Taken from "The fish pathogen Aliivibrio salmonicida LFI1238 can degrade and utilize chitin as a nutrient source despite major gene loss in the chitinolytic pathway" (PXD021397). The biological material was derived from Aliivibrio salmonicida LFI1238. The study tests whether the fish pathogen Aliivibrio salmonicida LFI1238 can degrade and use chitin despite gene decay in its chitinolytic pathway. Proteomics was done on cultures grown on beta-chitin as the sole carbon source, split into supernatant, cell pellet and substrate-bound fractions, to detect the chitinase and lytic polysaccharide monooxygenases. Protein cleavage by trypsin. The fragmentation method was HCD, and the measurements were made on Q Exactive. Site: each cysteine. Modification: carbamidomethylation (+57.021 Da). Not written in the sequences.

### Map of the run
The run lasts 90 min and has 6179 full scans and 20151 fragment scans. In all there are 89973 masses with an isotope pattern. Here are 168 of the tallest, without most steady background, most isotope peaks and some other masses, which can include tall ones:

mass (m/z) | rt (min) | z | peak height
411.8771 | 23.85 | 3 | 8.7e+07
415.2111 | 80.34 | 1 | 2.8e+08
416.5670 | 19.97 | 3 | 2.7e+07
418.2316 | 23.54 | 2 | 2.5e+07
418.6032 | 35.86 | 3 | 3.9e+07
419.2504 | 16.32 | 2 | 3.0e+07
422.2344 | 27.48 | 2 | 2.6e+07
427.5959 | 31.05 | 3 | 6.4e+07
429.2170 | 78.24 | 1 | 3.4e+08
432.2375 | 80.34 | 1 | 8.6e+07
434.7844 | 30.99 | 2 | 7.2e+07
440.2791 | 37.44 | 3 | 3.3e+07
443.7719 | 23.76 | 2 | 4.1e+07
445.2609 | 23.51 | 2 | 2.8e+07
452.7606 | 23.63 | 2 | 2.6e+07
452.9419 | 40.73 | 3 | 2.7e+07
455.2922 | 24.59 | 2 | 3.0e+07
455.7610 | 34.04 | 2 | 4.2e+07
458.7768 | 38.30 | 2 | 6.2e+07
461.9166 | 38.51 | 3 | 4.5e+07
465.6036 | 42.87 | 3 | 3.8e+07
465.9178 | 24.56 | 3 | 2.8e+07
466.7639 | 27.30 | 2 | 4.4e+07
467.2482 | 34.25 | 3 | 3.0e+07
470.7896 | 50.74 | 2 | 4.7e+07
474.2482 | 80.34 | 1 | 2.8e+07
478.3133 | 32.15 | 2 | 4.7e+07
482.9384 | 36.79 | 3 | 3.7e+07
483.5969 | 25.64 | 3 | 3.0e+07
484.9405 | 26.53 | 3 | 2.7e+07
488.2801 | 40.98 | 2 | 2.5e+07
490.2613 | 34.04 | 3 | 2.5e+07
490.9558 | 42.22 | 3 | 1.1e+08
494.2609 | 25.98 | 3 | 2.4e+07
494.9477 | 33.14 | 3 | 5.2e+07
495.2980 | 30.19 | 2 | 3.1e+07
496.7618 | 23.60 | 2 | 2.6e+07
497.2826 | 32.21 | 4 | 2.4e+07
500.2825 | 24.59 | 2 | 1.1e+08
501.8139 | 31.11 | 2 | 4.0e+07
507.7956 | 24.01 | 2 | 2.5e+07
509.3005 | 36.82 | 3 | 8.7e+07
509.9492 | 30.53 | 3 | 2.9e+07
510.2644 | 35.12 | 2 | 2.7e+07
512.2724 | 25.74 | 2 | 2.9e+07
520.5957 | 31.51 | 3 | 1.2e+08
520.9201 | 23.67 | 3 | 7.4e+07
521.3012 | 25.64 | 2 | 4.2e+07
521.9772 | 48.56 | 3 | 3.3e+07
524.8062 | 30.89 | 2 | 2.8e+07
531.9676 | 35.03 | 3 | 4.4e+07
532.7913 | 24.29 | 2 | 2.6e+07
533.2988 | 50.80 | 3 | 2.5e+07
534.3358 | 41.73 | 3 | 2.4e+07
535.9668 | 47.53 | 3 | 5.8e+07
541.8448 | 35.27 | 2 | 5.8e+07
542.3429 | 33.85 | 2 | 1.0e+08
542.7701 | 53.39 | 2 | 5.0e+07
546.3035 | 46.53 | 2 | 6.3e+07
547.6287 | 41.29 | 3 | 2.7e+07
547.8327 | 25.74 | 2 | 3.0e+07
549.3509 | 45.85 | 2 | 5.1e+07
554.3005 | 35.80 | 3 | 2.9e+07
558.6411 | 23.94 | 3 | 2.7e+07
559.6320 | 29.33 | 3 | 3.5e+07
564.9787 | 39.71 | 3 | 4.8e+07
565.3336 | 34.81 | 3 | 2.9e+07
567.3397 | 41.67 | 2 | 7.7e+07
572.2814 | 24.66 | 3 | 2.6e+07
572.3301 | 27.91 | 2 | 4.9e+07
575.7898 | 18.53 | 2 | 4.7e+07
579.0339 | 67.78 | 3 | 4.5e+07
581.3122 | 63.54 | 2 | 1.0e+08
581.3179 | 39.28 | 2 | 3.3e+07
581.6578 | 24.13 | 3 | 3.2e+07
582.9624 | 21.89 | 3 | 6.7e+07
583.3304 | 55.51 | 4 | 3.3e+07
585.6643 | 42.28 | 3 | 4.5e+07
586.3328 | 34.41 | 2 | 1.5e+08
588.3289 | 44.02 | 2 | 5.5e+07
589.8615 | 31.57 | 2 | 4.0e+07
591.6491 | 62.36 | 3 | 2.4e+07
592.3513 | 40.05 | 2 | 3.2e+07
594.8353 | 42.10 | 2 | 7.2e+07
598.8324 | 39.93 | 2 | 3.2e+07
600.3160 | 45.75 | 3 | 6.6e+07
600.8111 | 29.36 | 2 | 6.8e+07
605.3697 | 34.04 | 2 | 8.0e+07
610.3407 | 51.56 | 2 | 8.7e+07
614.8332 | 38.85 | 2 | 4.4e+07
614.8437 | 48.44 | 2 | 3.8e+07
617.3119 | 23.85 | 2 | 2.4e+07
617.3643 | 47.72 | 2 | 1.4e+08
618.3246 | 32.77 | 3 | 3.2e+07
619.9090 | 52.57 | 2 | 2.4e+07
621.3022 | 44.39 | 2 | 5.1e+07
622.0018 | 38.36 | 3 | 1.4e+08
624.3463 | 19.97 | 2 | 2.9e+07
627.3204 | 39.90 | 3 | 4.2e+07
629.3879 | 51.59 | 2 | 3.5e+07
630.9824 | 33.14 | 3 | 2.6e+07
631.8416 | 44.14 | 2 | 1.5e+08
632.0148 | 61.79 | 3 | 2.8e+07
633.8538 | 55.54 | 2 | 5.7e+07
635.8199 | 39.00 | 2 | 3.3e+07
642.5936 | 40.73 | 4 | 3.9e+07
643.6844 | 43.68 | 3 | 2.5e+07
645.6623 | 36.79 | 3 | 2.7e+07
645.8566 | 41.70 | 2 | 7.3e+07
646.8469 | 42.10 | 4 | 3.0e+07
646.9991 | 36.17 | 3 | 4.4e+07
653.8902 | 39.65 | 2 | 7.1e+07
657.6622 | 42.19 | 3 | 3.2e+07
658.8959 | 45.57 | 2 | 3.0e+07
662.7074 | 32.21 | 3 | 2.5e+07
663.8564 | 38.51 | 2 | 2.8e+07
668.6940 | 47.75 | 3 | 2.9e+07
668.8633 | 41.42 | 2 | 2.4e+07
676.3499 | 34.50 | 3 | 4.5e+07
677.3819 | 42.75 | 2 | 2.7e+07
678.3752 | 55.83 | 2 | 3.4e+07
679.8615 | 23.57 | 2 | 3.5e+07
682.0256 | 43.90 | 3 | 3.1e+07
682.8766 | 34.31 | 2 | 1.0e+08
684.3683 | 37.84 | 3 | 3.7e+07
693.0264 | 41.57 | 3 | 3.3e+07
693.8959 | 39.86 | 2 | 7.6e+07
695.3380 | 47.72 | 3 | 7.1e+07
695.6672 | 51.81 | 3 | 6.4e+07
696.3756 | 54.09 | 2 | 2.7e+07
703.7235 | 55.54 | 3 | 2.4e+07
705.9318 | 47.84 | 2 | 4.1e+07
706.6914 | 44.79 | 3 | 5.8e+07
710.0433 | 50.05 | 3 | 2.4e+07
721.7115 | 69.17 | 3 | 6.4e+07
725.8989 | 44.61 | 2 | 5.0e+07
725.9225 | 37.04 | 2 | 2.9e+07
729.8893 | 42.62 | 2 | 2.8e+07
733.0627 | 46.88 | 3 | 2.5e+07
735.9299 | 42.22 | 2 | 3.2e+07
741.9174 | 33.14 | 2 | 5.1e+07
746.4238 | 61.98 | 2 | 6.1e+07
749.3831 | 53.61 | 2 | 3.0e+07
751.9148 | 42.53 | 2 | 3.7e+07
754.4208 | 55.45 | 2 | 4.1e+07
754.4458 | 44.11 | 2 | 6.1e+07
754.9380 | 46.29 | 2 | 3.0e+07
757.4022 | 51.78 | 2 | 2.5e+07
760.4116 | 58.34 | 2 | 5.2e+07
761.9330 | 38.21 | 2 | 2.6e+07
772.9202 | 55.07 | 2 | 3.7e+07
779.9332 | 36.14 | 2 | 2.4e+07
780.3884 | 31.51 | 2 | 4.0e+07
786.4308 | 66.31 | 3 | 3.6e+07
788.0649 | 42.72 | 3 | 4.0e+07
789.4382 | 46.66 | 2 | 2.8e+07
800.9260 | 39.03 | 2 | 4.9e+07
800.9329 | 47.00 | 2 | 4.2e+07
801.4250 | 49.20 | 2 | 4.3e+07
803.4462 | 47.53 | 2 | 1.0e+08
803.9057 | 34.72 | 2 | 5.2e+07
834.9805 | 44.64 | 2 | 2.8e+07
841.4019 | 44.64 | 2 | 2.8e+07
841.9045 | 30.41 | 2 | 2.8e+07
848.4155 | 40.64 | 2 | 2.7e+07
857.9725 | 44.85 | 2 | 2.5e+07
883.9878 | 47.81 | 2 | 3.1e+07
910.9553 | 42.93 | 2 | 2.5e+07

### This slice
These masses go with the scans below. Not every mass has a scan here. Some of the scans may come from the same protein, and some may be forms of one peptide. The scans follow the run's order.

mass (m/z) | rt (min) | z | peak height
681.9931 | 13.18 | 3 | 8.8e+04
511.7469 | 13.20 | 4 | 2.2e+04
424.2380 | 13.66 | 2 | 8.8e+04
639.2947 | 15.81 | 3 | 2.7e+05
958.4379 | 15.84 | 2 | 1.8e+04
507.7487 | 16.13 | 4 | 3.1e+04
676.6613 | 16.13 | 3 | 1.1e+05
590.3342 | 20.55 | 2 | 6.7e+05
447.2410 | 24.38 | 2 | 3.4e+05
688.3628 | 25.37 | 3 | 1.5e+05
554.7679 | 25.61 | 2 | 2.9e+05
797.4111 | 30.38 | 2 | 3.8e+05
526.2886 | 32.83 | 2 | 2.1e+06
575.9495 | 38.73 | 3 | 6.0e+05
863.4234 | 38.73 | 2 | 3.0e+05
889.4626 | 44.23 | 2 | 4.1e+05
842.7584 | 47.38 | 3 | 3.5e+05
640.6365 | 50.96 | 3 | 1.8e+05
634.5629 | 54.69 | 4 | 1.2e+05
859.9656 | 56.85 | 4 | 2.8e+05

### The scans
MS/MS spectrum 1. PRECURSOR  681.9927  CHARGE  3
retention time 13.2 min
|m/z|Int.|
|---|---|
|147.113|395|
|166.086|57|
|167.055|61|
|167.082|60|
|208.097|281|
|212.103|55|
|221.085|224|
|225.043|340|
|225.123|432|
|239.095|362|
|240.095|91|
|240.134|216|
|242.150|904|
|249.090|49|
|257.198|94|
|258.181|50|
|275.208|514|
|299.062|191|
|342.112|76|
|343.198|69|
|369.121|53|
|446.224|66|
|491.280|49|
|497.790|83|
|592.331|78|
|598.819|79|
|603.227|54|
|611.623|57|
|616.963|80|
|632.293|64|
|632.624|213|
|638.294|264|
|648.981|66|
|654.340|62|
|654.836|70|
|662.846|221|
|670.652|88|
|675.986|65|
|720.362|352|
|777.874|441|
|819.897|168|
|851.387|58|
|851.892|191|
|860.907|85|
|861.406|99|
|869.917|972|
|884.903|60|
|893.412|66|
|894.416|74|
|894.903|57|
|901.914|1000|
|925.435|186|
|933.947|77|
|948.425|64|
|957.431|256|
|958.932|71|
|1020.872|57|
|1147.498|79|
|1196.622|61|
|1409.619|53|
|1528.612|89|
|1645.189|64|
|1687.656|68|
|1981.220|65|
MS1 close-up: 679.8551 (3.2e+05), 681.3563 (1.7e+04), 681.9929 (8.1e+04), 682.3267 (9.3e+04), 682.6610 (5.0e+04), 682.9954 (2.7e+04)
First choice: IQTM[Oxidation]DDQSDRFVTSEKK 99%
From: Protein HflC (hflC, B6EMQ4)
Ions assigned: [(147.113, "y1"), (225.123, "b2-NH3"), (242.150, "b2"), (249.090, "internal-TM[Oxidation]"), (257.198, "y2-H2O"), (258.181, "y2-NH3"), (275.208, "y2"), (343.198, "b3"), (446.224, "internal-TSEK"), (491.280, "y4"), (497.790, "y8^2"), (592.331, "y5"), (598.819, "y10^2"), (654.340, "y11-NH3^2"), (654.836, "y11-NH3^2+i"), (662.846, "y11^2"), (675.986, "prec-H2O^3"), (720.362, "y12^2"), (777.874, "y13^2"), (851.387, "y14^2"), (869.917, "y15-CH4SO^2"), (901.914, "y15^2"), (957.431, "y16-NH3^2"), (1196.622, "y10")]

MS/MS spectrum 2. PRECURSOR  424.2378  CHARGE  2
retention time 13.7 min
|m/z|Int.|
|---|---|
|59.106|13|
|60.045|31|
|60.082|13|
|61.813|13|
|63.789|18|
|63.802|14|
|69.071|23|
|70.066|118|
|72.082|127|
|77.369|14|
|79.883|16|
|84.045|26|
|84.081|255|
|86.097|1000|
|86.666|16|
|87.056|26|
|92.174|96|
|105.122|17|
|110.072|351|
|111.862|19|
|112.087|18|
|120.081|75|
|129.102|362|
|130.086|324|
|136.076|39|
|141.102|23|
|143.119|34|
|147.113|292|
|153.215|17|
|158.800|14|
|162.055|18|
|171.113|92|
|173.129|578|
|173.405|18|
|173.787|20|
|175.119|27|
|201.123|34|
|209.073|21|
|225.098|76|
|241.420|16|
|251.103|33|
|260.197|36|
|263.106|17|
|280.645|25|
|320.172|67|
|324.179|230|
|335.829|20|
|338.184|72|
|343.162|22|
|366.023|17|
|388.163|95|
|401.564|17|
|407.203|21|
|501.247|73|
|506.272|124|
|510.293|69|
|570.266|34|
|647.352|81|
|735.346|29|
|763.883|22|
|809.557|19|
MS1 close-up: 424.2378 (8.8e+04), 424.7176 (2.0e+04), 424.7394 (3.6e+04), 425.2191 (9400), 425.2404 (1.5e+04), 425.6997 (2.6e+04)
First choice: SLHSYIK 90%
From: Sigma-E factor regulatory protein RseB (VSAL_I2529, B6EKN3)
Ions assigned: [(60.045, "a1"), (84.081, "immonium K-NH3"), (86.097, "immonium L/I"), (110.072, "immonium H"), (129.102, "y1-H2O"), (130.086, "y1-NH3"), (136.076, "immonium Y"), (147.113, "y1"), (173.129, "a2"), (201.123, "b2"), (225.098, "internal-HS"), (251.103, "internal-SY"), (260.197, "y2"), (320.172, "b3-H2O"), (324.179, "y5^2"), (338.184, "b3"), (388.163, "internal-HSY"), (407.203, "b4-H2O"), (501.247, "internal-LHSY"), (510.293, "y4"), (570.266, "b5-H2O"), (647.352, "y5")]

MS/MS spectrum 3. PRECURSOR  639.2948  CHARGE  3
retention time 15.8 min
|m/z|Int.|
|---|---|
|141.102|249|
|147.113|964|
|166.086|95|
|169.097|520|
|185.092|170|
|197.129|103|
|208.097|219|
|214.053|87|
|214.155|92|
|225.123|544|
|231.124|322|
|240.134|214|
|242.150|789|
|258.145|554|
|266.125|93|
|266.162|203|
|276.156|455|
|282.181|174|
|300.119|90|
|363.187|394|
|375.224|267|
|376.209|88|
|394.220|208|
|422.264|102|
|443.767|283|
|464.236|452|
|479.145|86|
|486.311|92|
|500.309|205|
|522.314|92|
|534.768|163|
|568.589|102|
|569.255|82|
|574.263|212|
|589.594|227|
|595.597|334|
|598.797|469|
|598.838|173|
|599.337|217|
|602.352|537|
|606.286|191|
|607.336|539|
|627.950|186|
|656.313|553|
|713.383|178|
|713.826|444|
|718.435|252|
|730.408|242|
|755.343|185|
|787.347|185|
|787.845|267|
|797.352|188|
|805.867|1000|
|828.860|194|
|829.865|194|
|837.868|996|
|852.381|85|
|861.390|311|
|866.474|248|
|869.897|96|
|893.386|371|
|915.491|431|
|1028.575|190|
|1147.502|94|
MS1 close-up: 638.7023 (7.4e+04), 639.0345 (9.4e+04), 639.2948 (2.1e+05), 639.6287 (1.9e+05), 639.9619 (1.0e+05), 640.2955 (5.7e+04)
Compared with scan 1, this peptide measures about 128.09 Da lighter. Shared peaks include scan 1's b2 and y1. Shifted by that mass, divided by the ion's charge: that scan's y4 to 363.187 (y3 here), y5 to 464.236 (y4 here), y10^2 to 534.768 (y9^2 here), y11^2 to 598.797 (y10^2 here), y12^2 to 656.313 (y11^2 here).
First choice: IQTM[Oxidation]DDQSDRFVTSEK 99%
From: Protein HflC (hflC, B6EMQ4)
Ions assigned: [(147.113, "y1"), (214.155, "a2"), (225.123, "b2-NH3"), (242.150, "b2"), (258.145, "y2-H2O"), (276.156, "y2"), (363.187, "y3"), (464.236, "y4"), (479.145, "internal-TM[Oxidation]DD"), (534.768, "y9^2"), (598.797, "y10^2"), (656.313, "y11^2"), (713.826, "y12^2"), (755.343, "y13-CH4SO^2"), (787.347, "y13^2"), (787.845, "y13^2+i"), (805.867, "y14-CH4SO^2"), (828.860, "y14-H2O^2"), (837.868, "y14^2"), (866.474, "y7"), (893.386, "y15-NH3^2")]
Probable co-eluting peptide: KHQKPVPALGQQGGIVEK/3 at m/z 638.70, with b2 266.162, y3 375.224, b3 394.220, b4 522.314, y6 602.352, b6 718.435, y7 730.408, y9 915.491, y10 1028.575

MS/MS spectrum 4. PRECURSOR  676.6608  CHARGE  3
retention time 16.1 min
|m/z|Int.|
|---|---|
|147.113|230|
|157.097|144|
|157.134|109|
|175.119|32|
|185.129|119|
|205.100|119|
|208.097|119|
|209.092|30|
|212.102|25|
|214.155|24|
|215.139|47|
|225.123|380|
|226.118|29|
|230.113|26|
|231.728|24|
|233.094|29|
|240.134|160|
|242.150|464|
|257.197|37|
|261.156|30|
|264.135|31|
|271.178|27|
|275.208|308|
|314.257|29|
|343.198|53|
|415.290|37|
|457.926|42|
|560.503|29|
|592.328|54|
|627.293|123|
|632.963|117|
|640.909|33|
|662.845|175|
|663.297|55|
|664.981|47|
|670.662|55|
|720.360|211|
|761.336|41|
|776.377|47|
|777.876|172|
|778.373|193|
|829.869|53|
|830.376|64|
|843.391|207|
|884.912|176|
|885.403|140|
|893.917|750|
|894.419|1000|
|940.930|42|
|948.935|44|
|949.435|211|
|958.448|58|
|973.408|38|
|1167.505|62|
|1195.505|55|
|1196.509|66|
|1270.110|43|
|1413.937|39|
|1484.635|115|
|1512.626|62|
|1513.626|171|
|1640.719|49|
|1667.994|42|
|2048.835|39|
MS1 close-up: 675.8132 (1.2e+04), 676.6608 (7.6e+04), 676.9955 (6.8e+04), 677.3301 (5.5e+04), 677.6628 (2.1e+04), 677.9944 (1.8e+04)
Against scan 1, the neutral mass is about 16.00 Da lighter. Recurring here: that scan's b2, b3, y1, y2, y5, y11^2, y12^2 and y13^2. Shifted by that mass, divided by the ion's charge: scan 1's y14^2 to 843.391, y15^2 to 893.917.
First choice: IQTMDDQSDRFVTSEKK 99%
From: Protein HflC (hflC, B6EMQ4)
Ions assigned: [(147.113, "y1"), (205.100, "internal-TM-CO"), (212.102, "internal-QT-H2O"), (214.155, "a2"), (225.123, "b2-NH3"), (230.113, "internal-QT"), (233.094, "internal-TM"), (242.150, "b2"), (257.197, "y2-H2O"), (275.208, "y2"), (343.198, "b3"), (592.328, "y5"), (662.845, "y11^2"), (670.662, "prec-H2O^3"), (720.360, "y12^2"), (777.876, "y13^2"), (778.373, "y13^2+i"), (843.391, "y14^2"), (884.912, "y15-H2O^2"), (885.403, "y15-NH3^2"), (893.917, "y15^2"), (894.419, "y15^2+i"), (948.935, "y16-H2O^2"), (949.435, "y16-NH3^2")]

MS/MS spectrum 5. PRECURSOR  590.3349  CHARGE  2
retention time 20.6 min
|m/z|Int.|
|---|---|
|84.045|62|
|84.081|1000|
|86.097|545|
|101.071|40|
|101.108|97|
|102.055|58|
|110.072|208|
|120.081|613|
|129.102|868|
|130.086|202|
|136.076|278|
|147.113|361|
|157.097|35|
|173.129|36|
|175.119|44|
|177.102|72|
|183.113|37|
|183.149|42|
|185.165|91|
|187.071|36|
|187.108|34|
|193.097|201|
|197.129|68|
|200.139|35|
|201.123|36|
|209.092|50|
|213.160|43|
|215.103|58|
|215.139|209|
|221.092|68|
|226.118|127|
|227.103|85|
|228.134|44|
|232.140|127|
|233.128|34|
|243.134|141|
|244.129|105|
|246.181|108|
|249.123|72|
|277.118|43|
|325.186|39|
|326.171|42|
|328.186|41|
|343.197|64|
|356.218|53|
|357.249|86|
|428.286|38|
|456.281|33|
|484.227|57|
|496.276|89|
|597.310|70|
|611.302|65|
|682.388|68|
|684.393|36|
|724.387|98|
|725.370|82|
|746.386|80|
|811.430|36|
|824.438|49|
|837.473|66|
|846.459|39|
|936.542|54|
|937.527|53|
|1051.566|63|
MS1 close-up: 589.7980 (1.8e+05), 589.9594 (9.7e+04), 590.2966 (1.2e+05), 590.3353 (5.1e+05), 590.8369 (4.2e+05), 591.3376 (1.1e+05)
First choice: KDVIIDSYVK 99%
From: Protein HflC (hflC, B6EMQ4)
Ions assigned: [(84.081, "immonium K-NH3"), (86.097, "immonium L/I"), (101.108, "a1"), (129.102, "y1-H2O"), (130.086, "y1-NH3"), (136.076, "immonium Y"), (147.113, "y1"), (226.118, "b2-H2O"), (227.103, "b2-NH3"), (244.129, "b2"), (246.181, "y2"), (325.186, "b3-H2O"), (326.171, "b3-NH3"), (328.186, "internal-DVI"), (343.197, "b3"), (428.286, "a4"), (456.281, "b4"), (496.276, "y4"), (611.302, "y5"), (684.393, "b6"), (724.387, "y6"), (837.473, "y7"), (936.542, "y8"), (1051.566, "y9")]

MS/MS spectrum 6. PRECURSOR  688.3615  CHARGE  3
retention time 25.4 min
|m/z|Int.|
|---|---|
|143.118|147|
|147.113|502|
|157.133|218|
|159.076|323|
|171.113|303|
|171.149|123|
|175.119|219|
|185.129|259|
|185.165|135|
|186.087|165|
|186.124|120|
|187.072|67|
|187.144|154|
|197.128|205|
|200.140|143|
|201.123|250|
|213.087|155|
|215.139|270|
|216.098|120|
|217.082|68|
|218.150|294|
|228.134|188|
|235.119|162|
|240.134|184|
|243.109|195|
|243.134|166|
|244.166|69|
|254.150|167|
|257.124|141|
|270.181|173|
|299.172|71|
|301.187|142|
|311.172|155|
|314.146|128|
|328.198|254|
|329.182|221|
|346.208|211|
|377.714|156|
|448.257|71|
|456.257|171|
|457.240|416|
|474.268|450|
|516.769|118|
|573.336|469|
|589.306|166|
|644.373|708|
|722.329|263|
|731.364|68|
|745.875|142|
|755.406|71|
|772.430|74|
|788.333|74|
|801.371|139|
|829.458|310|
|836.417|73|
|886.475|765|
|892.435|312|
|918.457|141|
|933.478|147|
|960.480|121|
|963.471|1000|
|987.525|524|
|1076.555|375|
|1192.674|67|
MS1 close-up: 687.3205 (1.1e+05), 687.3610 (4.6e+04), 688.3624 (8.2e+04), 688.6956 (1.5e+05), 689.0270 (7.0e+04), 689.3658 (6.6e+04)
First choice: KGYVNCLGALTGGQAVQQAK 99%
From: Isocitrate lyase (aceA, B6EK68)
Ions assigned: [(143.118, "internal-LG-CO"), (147.113, "y1"), (157.133, "internal-AL-CO"), (159.076, "internal-TG"), (171.113, "internal-LG"), (185.129, "internal-AL"), (186.087, "internal-GQ"), (186.124, "b2"), (187.144, "internal-LT-CO"), (197.128, "internal-LT-H2O"), (200.140, "y2-H2O"), (201.123, "y2-NH3"), (215.139, "internal-LT"), (216.098, "internal-TGG"), (218.150, "y2"), (228.134, "internal-VQ"), (243.109, "internal-GGQ"), (257.124, "internal-QQ"), (299.172, "internal-QAV"), (314.146, "internal-GGQA"), (328.198, "y3-H2O"), (329.182, "y3-NH3"), (346.208, "y3"), (448.257, "b4"), (456.257, "y4-H2O"), (457.240, "y4-NH3"), (474.268, "y4"), (573.336, "y5"), (589.306, "b11^2"), (644.373, "y6"), (722.329, "b6"), (745.875, "b15^2"), (755.406, "y7-NH3"), (772.430, "y7"), (829.458, "y8"), (886.475, "y9"), (892.435, "b8"), (963.471, "b9"), (987.525, "y10"), (1076.555, "b10")]

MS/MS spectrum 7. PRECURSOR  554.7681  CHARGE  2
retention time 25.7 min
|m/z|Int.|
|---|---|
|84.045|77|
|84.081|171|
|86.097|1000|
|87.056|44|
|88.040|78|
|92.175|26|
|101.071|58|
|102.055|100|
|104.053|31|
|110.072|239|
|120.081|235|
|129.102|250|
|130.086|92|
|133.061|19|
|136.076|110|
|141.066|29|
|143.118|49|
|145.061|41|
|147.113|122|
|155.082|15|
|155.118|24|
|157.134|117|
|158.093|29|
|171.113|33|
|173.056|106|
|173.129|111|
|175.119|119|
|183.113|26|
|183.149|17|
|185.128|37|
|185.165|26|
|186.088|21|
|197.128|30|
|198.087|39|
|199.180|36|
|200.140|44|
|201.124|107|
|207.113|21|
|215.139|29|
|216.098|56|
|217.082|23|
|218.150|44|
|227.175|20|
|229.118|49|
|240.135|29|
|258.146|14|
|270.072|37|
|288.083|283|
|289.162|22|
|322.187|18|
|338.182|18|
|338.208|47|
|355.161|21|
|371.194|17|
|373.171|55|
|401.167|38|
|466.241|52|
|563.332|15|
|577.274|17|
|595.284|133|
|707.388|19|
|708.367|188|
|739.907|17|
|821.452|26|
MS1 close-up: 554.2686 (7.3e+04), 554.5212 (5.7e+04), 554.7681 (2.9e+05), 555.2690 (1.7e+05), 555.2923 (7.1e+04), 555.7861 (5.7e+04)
First choice: DGDIIEQYR 99%
From: Sigma-E factor regulatory protein RseB (VSAL_I2529, B6EKN3)
Ions assigned: [(84.045, "immonium E-H2O"), (86.097, "immonium L/I"), (88.040, "a1"), (101.071, "immonium Q"), (102.055, "immonium E"), (136.076, "immonium Y"), (145.061, "a2"), (158.093, "y1-NH3"), (173.056, "b2"), (175.119, "y1"), (199.180, "internal-II-CO"), (201.124, "internal-DI-CO"), (227.175, "internal-II"), (229.118, "internal-DI"), (270.072, "b3-H2O"), (288.083, "b3"), (338.182, "y2"), (371.194, "internal-IEQ"), (373.171, "a4"), (401.167, "b4"), (466.241, "y3"), (577.274, "y4-H2O"), (595.284, "y4"), (708.367, "y5"), (821.452, "y6")]

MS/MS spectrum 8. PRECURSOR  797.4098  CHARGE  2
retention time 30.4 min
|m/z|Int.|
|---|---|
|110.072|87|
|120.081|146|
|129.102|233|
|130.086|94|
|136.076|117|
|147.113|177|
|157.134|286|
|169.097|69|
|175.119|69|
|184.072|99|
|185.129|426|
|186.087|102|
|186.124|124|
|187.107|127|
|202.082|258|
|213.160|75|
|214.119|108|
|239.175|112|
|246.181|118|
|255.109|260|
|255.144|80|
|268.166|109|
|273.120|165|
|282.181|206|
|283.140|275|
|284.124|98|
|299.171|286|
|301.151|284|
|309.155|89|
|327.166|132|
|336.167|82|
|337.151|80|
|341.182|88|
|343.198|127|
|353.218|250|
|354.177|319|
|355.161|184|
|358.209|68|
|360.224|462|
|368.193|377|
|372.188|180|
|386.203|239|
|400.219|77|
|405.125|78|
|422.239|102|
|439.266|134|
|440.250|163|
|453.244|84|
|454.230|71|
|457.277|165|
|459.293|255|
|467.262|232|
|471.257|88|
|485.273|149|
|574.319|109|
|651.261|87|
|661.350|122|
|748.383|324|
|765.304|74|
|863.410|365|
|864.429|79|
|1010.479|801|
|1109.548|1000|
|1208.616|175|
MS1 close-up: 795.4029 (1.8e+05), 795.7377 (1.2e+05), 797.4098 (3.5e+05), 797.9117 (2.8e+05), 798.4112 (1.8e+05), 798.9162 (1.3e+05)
First choice: IANSVVFDSSDVNVK 99%
From: Sigma-E factor regulatory protein RseB (VSAL_I2529, B6EKN3)
Ions assigned: [(120.081, "immonium F"), (129.102, "y1-H2O"), (130.086, "y1-NH3"), (147.113, "y1"), (157.134, "a2"), (169.097, "internal-SV-H2O"), (184.072, "internal-NS-H2O"), (185.129, "b2"), (186.087, "internal-AN"), (186.124, "internal-VN-CO"), (187.107, "internal-SV"), (202.082, "internal-NS"), (214.119, "internal-VN"), (246.181, "y2"), (255.109, "internal-ANS-H2O"), (273.120, "internal-ANS"), (283.140, "internal-NSV-H2O"), (299.171, "b3"), (301.151, "internal-NSV"), (343.198, "y3-NH3"), (358.209, "a4"), (360.224, "y3"), (368.193, "b4-H2O"), (372.188, "internal-ANSV"), (386.203, "b4"), (400.219, "internal-NSVV"), (405.125, "internal-DSSD"), (457.277, "a5"), (459.293, "y4"), (467.262, "b5-H2O"), (485.273, "b5"), (574.319, "y5"), (661.350, "y6"), (748.383, "y7"), (863.410, "y8"), (1010.479, "y9"), (1109.548, "y10"), (1208.616, "y11")]

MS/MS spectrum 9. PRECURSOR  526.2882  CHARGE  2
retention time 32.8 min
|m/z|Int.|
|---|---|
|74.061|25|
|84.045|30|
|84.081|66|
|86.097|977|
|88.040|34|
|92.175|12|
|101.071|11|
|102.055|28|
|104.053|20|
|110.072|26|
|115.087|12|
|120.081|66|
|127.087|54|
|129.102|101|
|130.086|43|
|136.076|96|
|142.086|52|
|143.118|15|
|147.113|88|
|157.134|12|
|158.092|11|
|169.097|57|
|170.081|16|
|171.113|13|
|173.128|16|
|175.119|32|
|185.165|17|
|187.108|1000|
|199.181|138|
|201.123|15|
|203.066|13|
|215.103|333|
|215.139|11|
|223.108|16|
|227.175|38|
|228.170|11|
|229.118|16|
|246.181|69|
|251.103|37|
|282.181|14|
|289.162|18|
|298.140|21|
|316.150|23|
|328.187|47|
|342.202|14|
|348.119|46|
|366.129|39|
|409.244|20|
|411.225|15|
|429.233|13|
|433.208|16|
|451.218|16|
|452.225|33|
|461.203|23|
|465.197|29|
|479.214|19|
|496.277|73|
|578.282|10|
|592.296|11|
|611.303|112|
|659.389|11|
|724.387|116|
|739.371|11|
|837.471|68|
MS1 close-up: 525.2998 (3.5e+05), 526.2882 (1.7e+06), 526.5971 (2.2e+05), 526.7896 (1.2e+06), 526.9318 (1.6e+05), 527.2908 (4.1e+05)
Compared with scan 5, the neutral mass is about 128.09 Da lighter. The peaks in common include that scan's y1, y2, y4, y5, y6 and y7. Moved by the same mass: that scan's b3 to 215.103 (b2 here), b4 to 328.187 (b3 here).
First choice: DVIIDSYVK 99%
From: Protein HflC (hflC, B6EMQ4)
Ions assigned: [(84.081, "immonium K-NH3"), (86.097, "immonium L/I"), (88.040, "a1"), (129.102, "y1-H2O"), (130.086, "y1-NH3"), (136.076, "immonium Y"), (147.113, "y1"), (187.108, "a2"), (199.181, "internal-II-CO"), (201.123, "internal-ID-CO"), (203.066, "internal-DS"), (215.103, "b2"), (223.108, "internal-SY-CO"), (227.175, "internal-II"), (228.170, "y2-H2O"), (229.118, "internal-ID"), (246.181, "y2"), (251.103, "internal-SY"), (298.140, "internal-IDS-H2O"), (316.150, "internal-IDS"), (328.187, "b3"), (342.202, "internal-IID"), (348.119, "internal-DSY-H2O"), (366.129, "internal-DSY"), (409.244, "y3"), (429.233, "internal-IIDS"), (465.197, "internal-DSYV"), (479.214, "internal-IDSY"), (496.277, "y4"), (611.303, "y5"), (724.387, "y6"), (837.471, "y7")]

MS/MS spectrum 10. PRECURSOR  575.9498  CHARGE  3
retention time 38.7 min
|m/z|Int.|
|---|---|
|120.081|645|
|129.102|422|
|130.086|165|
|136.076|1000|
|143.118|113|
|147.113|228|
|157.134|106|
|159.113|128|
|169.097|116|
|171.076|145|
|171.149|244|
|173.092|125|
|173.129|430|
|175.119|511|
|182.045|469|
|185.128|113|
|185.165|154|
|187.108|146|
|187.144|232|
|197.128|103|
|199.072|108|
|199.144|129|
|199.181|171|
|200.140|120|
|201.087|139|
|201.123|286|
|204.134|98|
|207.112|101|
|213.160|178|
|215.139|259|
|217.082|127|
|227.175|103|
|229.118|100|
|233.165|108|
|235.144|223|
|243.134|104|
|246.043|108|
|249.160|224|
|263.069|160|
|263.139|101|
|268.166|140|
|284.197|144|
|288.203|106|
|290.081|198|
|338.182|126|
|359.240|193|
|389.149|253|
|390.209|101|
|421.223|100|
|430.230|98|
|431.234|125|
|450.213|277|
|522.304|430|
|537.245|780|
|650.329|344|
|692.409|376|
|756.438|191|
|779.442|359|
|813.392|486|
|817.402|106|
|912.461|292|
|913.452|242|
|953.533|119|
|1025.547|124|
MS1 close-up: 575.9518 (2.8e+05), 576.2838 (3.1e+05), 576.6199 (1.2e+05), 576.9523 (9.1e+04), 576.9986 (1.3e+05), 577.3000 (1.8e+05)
First choice: DM[Oxidation]TLSHLVYLSGSMR 99%
From: Sigma-E factor regulatory protein RseB (VSAL_I2529, B6EKN3)
Ions assigned: [(136.076, "immonium Y"), (175.119, "y1"), (199.072, "b2-CH4SO"), (263.069, "b2"), (338.182, "internal-LSH"), (450.213, "y4"), (537.245, "y5"), (650.329, "y6"), (813.392, "y7"), (912.461, "y8"), (913.452, "b8"), (1025.547, "y9")]

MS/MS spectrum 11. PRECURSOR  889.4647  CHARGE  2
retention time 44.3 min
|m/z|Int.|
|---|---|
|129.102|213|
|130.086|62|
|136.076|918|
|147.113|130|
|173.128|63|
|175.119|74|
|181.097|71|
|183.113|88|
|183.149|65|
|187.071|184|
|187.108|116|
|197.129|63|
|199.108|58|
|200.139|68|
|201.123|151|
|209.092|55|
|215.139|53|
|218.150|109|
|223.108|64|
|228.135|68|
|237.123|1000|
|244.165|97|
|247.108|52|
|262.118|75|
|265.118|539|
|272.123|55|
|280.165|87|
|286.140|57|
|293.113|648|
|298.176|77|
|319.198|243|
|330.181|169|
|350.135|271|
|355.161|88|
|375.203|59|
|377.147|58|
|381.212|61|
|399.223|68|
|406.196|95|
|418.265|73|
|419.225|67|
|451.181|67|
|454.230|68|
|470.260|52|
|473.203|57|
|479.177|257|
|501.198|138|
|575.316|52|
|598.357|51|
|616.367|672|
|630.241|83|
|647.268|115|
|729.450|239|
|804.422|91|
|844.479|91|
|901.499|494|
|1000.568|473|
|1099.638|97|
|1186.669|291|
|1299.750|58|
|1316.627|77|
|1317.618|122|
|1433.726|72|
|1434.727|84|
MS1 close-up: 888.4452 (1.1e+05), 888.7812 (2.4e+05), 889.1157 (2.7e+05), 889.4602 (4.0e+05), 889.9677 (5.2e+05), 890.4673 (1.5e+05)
First choice: GEYEISVVGDIPTVTAK 99%
From: Sigma-E factor regulatory protein RseB (VSAL_I2529, B6EKN3)
Ions assigned: [(129.102, "y1-H2O"), (130.086, "y1-NH3"), (136.076, "immonium Y"), (147.113, "y1"), (181.097, "internal-PT-H2O"), (187.071, "b2"), (187.108, "internal-SV"), (199.108, "internal-PT"), (200.139, "y2-H2O"), (201.123, "y2-NH3"), (218.150, "y2"), (265.118, "internal-EY-CO"), (272.123, "internal-VGD"), (280.165, "internal-PTV-H2O"), (286.140, "internal-GDI"), (293.113, "internal-EY"), (298.176, "internal-PTV"), (319.198, "y3"), (350.135, "b3"), (399.223, "internal-PTVT"), (406.196, "internal-YEI"), (418.265, "y4"), (451.181, "a4"), (470.260, "internal-PTVTA"), (479.177, "b4"), (598.357, "y6-H2O"), (616.367, "y6"), (729.450, "y7"), (844.479, "y8"), (901.499, "y9"), (1000.568, "y10"), (1099.638, "y11"), (1186.669, "y12"), (1299.750, "y13")]

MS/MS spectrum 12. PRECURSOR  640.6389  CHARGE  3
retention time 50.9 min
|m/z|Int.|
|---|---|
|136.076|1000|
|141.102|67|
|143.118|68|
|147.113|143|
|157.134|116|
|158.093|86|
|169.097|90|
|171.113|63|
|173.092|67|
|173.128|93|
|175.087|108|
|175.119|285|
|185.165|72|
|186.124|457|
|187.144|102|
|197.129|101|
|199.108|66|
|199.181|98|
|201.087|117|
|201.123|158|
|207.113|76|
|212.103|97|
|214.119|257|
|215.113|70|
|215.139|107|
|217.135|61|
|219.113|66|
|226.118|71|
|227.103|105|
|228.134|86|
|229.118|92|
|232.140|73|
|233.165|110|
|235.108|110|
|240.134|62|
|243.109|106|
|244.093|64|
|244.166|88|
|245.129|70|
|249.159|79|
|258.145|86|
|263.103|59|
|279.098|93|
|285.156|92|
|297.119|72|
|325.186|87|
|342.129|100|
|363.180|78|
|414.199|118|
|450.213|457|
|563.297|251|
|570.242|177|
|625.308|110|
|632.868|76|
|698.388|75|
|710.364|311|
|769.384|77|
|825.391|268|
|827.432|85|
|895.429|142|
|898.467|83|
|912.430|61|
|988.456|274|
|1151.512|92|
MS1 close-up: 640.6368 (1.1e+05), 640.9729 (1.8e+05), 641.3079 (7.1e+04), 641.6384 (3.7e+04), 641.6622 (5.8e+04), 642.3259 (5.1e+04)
First choice: NVAELNQYYDFISMGR 99%
From: Sigma-E factor regulatory protein RseB (VSAL_I2529, B6EKN3)
Ions assigned: [(136.076, "immonium Y"), (143.118, "internal-VA-CO"), (158.093, "y1-NH3"), (171.113, "internal-VA"), (173.092, "internal-AE-CO"), (173.128, "internal-IS-CO"), (175.119, "y1"), (186.124, "a2"), (201.087, "internal-AE"), (201.123, "internal-IS"), (214.119, "b2"), (215.113, "y2-NH3"), (228.134, "internal-LN"), (232.140, "y2"), (235.108, "internal-DF-CO"), (243.109, "internal-NQ"), (263.103, "internal-DF"), (279.098, "internal-YD"), (285.156, "b3"), (363.180, "y3"), (414.199, "b4"), (450.213, "y4"), (563.297, "y5"), (710.364, "y6"), (769.384, "b7"), (825.391, "y7"), (988.456, "y8"), (1151.512, "y9")]

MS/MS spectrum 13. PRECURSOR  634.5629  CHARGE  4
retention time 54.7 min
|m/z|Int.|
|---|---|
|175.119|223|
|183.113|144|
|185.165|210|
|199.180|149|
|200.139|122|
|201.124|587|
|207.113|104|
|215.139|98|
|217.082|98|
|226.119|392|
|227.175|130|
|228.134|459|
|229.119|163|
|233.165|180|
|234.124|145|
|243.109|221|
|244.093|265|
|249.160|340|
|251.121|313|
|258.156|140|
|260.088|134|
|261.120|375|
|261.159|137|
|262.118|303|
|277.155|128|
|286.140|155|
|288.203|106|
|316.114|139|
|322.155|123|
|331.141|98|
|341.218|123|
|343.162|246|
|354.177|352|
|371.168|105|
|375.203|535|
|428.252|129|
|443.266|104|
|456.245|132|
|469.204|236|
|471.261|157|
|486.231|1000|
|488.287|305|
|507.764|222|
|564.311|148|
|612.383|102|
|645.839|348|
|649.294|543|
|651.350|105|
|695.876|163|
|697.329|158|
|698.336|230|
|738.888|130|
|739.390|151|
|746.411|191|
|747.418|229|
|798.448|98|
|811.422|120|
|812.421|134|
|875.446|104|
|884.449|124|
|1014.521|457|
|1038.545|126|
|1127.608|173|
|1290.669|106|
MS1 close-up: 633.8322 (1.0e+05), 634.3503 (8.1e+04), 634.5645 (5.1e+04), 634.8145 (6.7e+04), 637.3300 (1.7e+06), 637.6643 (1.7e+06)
First choice: MFSDGLFNFSVYISEADKLSHK 90%
From: Sigma-E factor regulatory protein RseB (VSAL_I2529, B6EKN3)
Ions assigned: [(251.121, "a2"), (354.177, "y3-NH3"), (507.764, "y9^2"), (564.311, "y10^2"), (612.383, "y5"), (645.839, "y11^2"), (738.888, "y13^2"), (739.390, "y13^2+i"), (798.448, "y7"), (812.421, "y14^2"), (1014.521, "y9"), (1127.608, "y10"), (1290.669, "y11")]

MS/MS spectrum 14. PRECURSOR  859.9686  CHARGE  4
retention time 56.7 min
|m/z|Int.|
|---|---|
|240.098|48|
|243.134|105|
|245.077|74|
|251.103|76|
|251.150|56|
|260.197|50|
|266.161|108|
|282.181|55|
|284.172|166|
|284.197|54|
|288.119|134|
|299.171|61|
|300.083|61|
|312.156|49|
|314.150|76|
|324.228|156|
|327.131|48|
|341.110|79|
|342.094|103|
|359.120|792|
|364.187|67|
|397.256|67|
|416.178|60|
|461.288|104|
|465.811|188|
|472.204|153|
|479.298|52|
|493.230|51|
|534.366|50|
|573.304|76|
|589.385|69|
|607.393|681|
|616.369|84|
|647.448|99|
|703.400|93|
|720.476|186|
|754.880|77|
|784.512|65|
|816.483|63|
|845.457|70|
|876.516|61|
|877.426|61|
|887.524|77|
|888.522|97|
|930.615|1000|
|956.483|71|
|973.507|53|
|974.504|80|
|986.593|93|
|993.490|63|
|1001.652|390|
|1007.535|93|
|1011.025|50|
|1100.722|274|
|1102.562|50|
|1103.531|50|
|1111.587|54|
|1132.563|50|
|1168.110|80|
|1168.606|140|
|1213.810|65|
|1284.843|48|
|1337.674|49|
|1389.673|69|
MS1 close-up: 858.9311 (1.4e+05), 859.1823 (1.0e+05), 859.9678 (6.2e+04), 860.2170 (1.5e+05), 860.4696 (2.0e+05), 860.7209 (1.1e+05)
First choice: NDEISYLEQGSKPFSIQSEAIVAPIIPLLHK 90%
From: Sigma-E factor regulatory protein RseB (VSAL_I2529, B6EKN3)
Ions assigned: [(243.134, "internal-EI"), (245.077, "internal-DE"), (251.103, "internal-SY"), (251.150, "internal-LH"), (266.161, "y2-H2O"), (282.181, "internal-API"), (284.172, "y2"), (284.197, "internal-AIV"), (288.119, "internal-SEA"), (324.228, "internal-PII"), (341.110, "b3-H2O"), (342.094, "b3-NH3"), (359.120, "b3"), (364.187, "internal-ISY"), (397.256, "y3"), (416.178, "internal-QSEA"), (461.288, "internal-PLLH"), (465.811, "y8^2"), (472.204, "b4"), (493.230, "internal-EISY"), (534.366, "internal-PIIPL"), (573.304, "internal-PFSIQ"), (607.393, "y5"), (647.448, "internal-PIIPLL"), (720.476, "y6"), (930.615, "y8"), (1001.652, "y9"), (1100.722, "y10"), (1213.810, "y11"), (1284.843, "y12")]

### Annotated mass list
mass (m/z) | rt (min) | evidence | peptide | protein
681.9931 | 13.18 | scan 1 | IQTM[Oxidation]DDQSDRFVTSEKK | hflC
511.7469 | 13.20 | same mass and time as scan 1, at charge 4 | IQTM[Oxidation]DDQSDRFVTSEKK | hflC
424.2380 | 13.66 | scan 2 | SLHSYIK | Sigma-E factor regulatory protein RseB (B6EKN3)
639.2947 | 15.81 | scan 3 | IQTM[Oxidation]DDQSDRFVTSEK | hflC
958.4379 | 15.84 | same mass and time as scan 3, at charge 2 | IQTM[Oxidation]DDQSDRFVTSEK | hflC
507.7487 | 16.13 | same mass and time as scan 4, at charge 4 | IQTMDDQSDRFVTSEKK | hflC
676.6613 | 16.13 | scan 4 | IQTMDDQSDRFVTSEKK | hflC
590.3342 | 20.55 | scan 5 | KDVIIDSYVK | hflC
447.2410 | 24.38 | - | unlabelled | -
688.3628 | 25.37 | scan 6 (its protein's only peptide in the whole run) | KGYVNCLGALTGGQAVQQAK | aceA (rests on one peptide)
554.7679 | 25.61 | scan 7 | DGDIIEQYR | Sigma-E factor regulatory protein RseB (B6EKN3)
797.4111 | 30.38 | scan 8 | IANSVVFDSSDVNVK | Sigma-E factor regulatory protein RseB (B6EKN3)
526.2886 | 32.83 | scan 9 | DVIIDSYVK | hflC
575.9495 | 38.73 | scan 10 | DM[Oxidation]TLSHLVYLSGSMR | Sigma-E factor regulatory protein RseB (B6EKN3)
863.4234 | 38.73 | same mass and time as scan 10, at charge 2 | DM[Oxidation]TLSHLVYLSGSMR | Sigma-E factor regulatory protein RseB (B6EKN3)
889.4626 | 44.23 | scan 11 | GEYEISVVGDIPTVTAK | Sigma-E factor regulatory protein RseB (B6EKN3)
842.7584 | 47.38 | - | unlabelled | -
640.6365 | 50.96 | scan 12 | NVAELNQYYDFISMGR | Sigma-E factor regulatory protein RseB (B6EKN3)
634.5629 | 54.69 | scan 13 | MFSDGLFNFSVYISEADKLSHK | Sigma-E factor regulatory protein RseB (B6EKN3)
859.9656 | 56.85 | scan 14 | NDEISYLEQGSKPFSIQSEAIVAPIIPLLHK | Sigma-E factor regulatory protein RseB (B6EKN3)

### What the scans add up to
- Scans 1, 3, 4, 5 and 9: 4 peptides of Protein HflC (hflC, B6EMQ4). These scans cover residues 69-94 of its 294 residues.
- Scans 2, 7, 8, 10, 11, 12, 13 and 14: 8 peptides of Sigma-E factor regulatory protein RseB (VSAL_I2529, B6EKN3). These scans cover residues 67-81, 87-133, 176-184, 253-274, 284-307 and 309-323 of its 325 residues.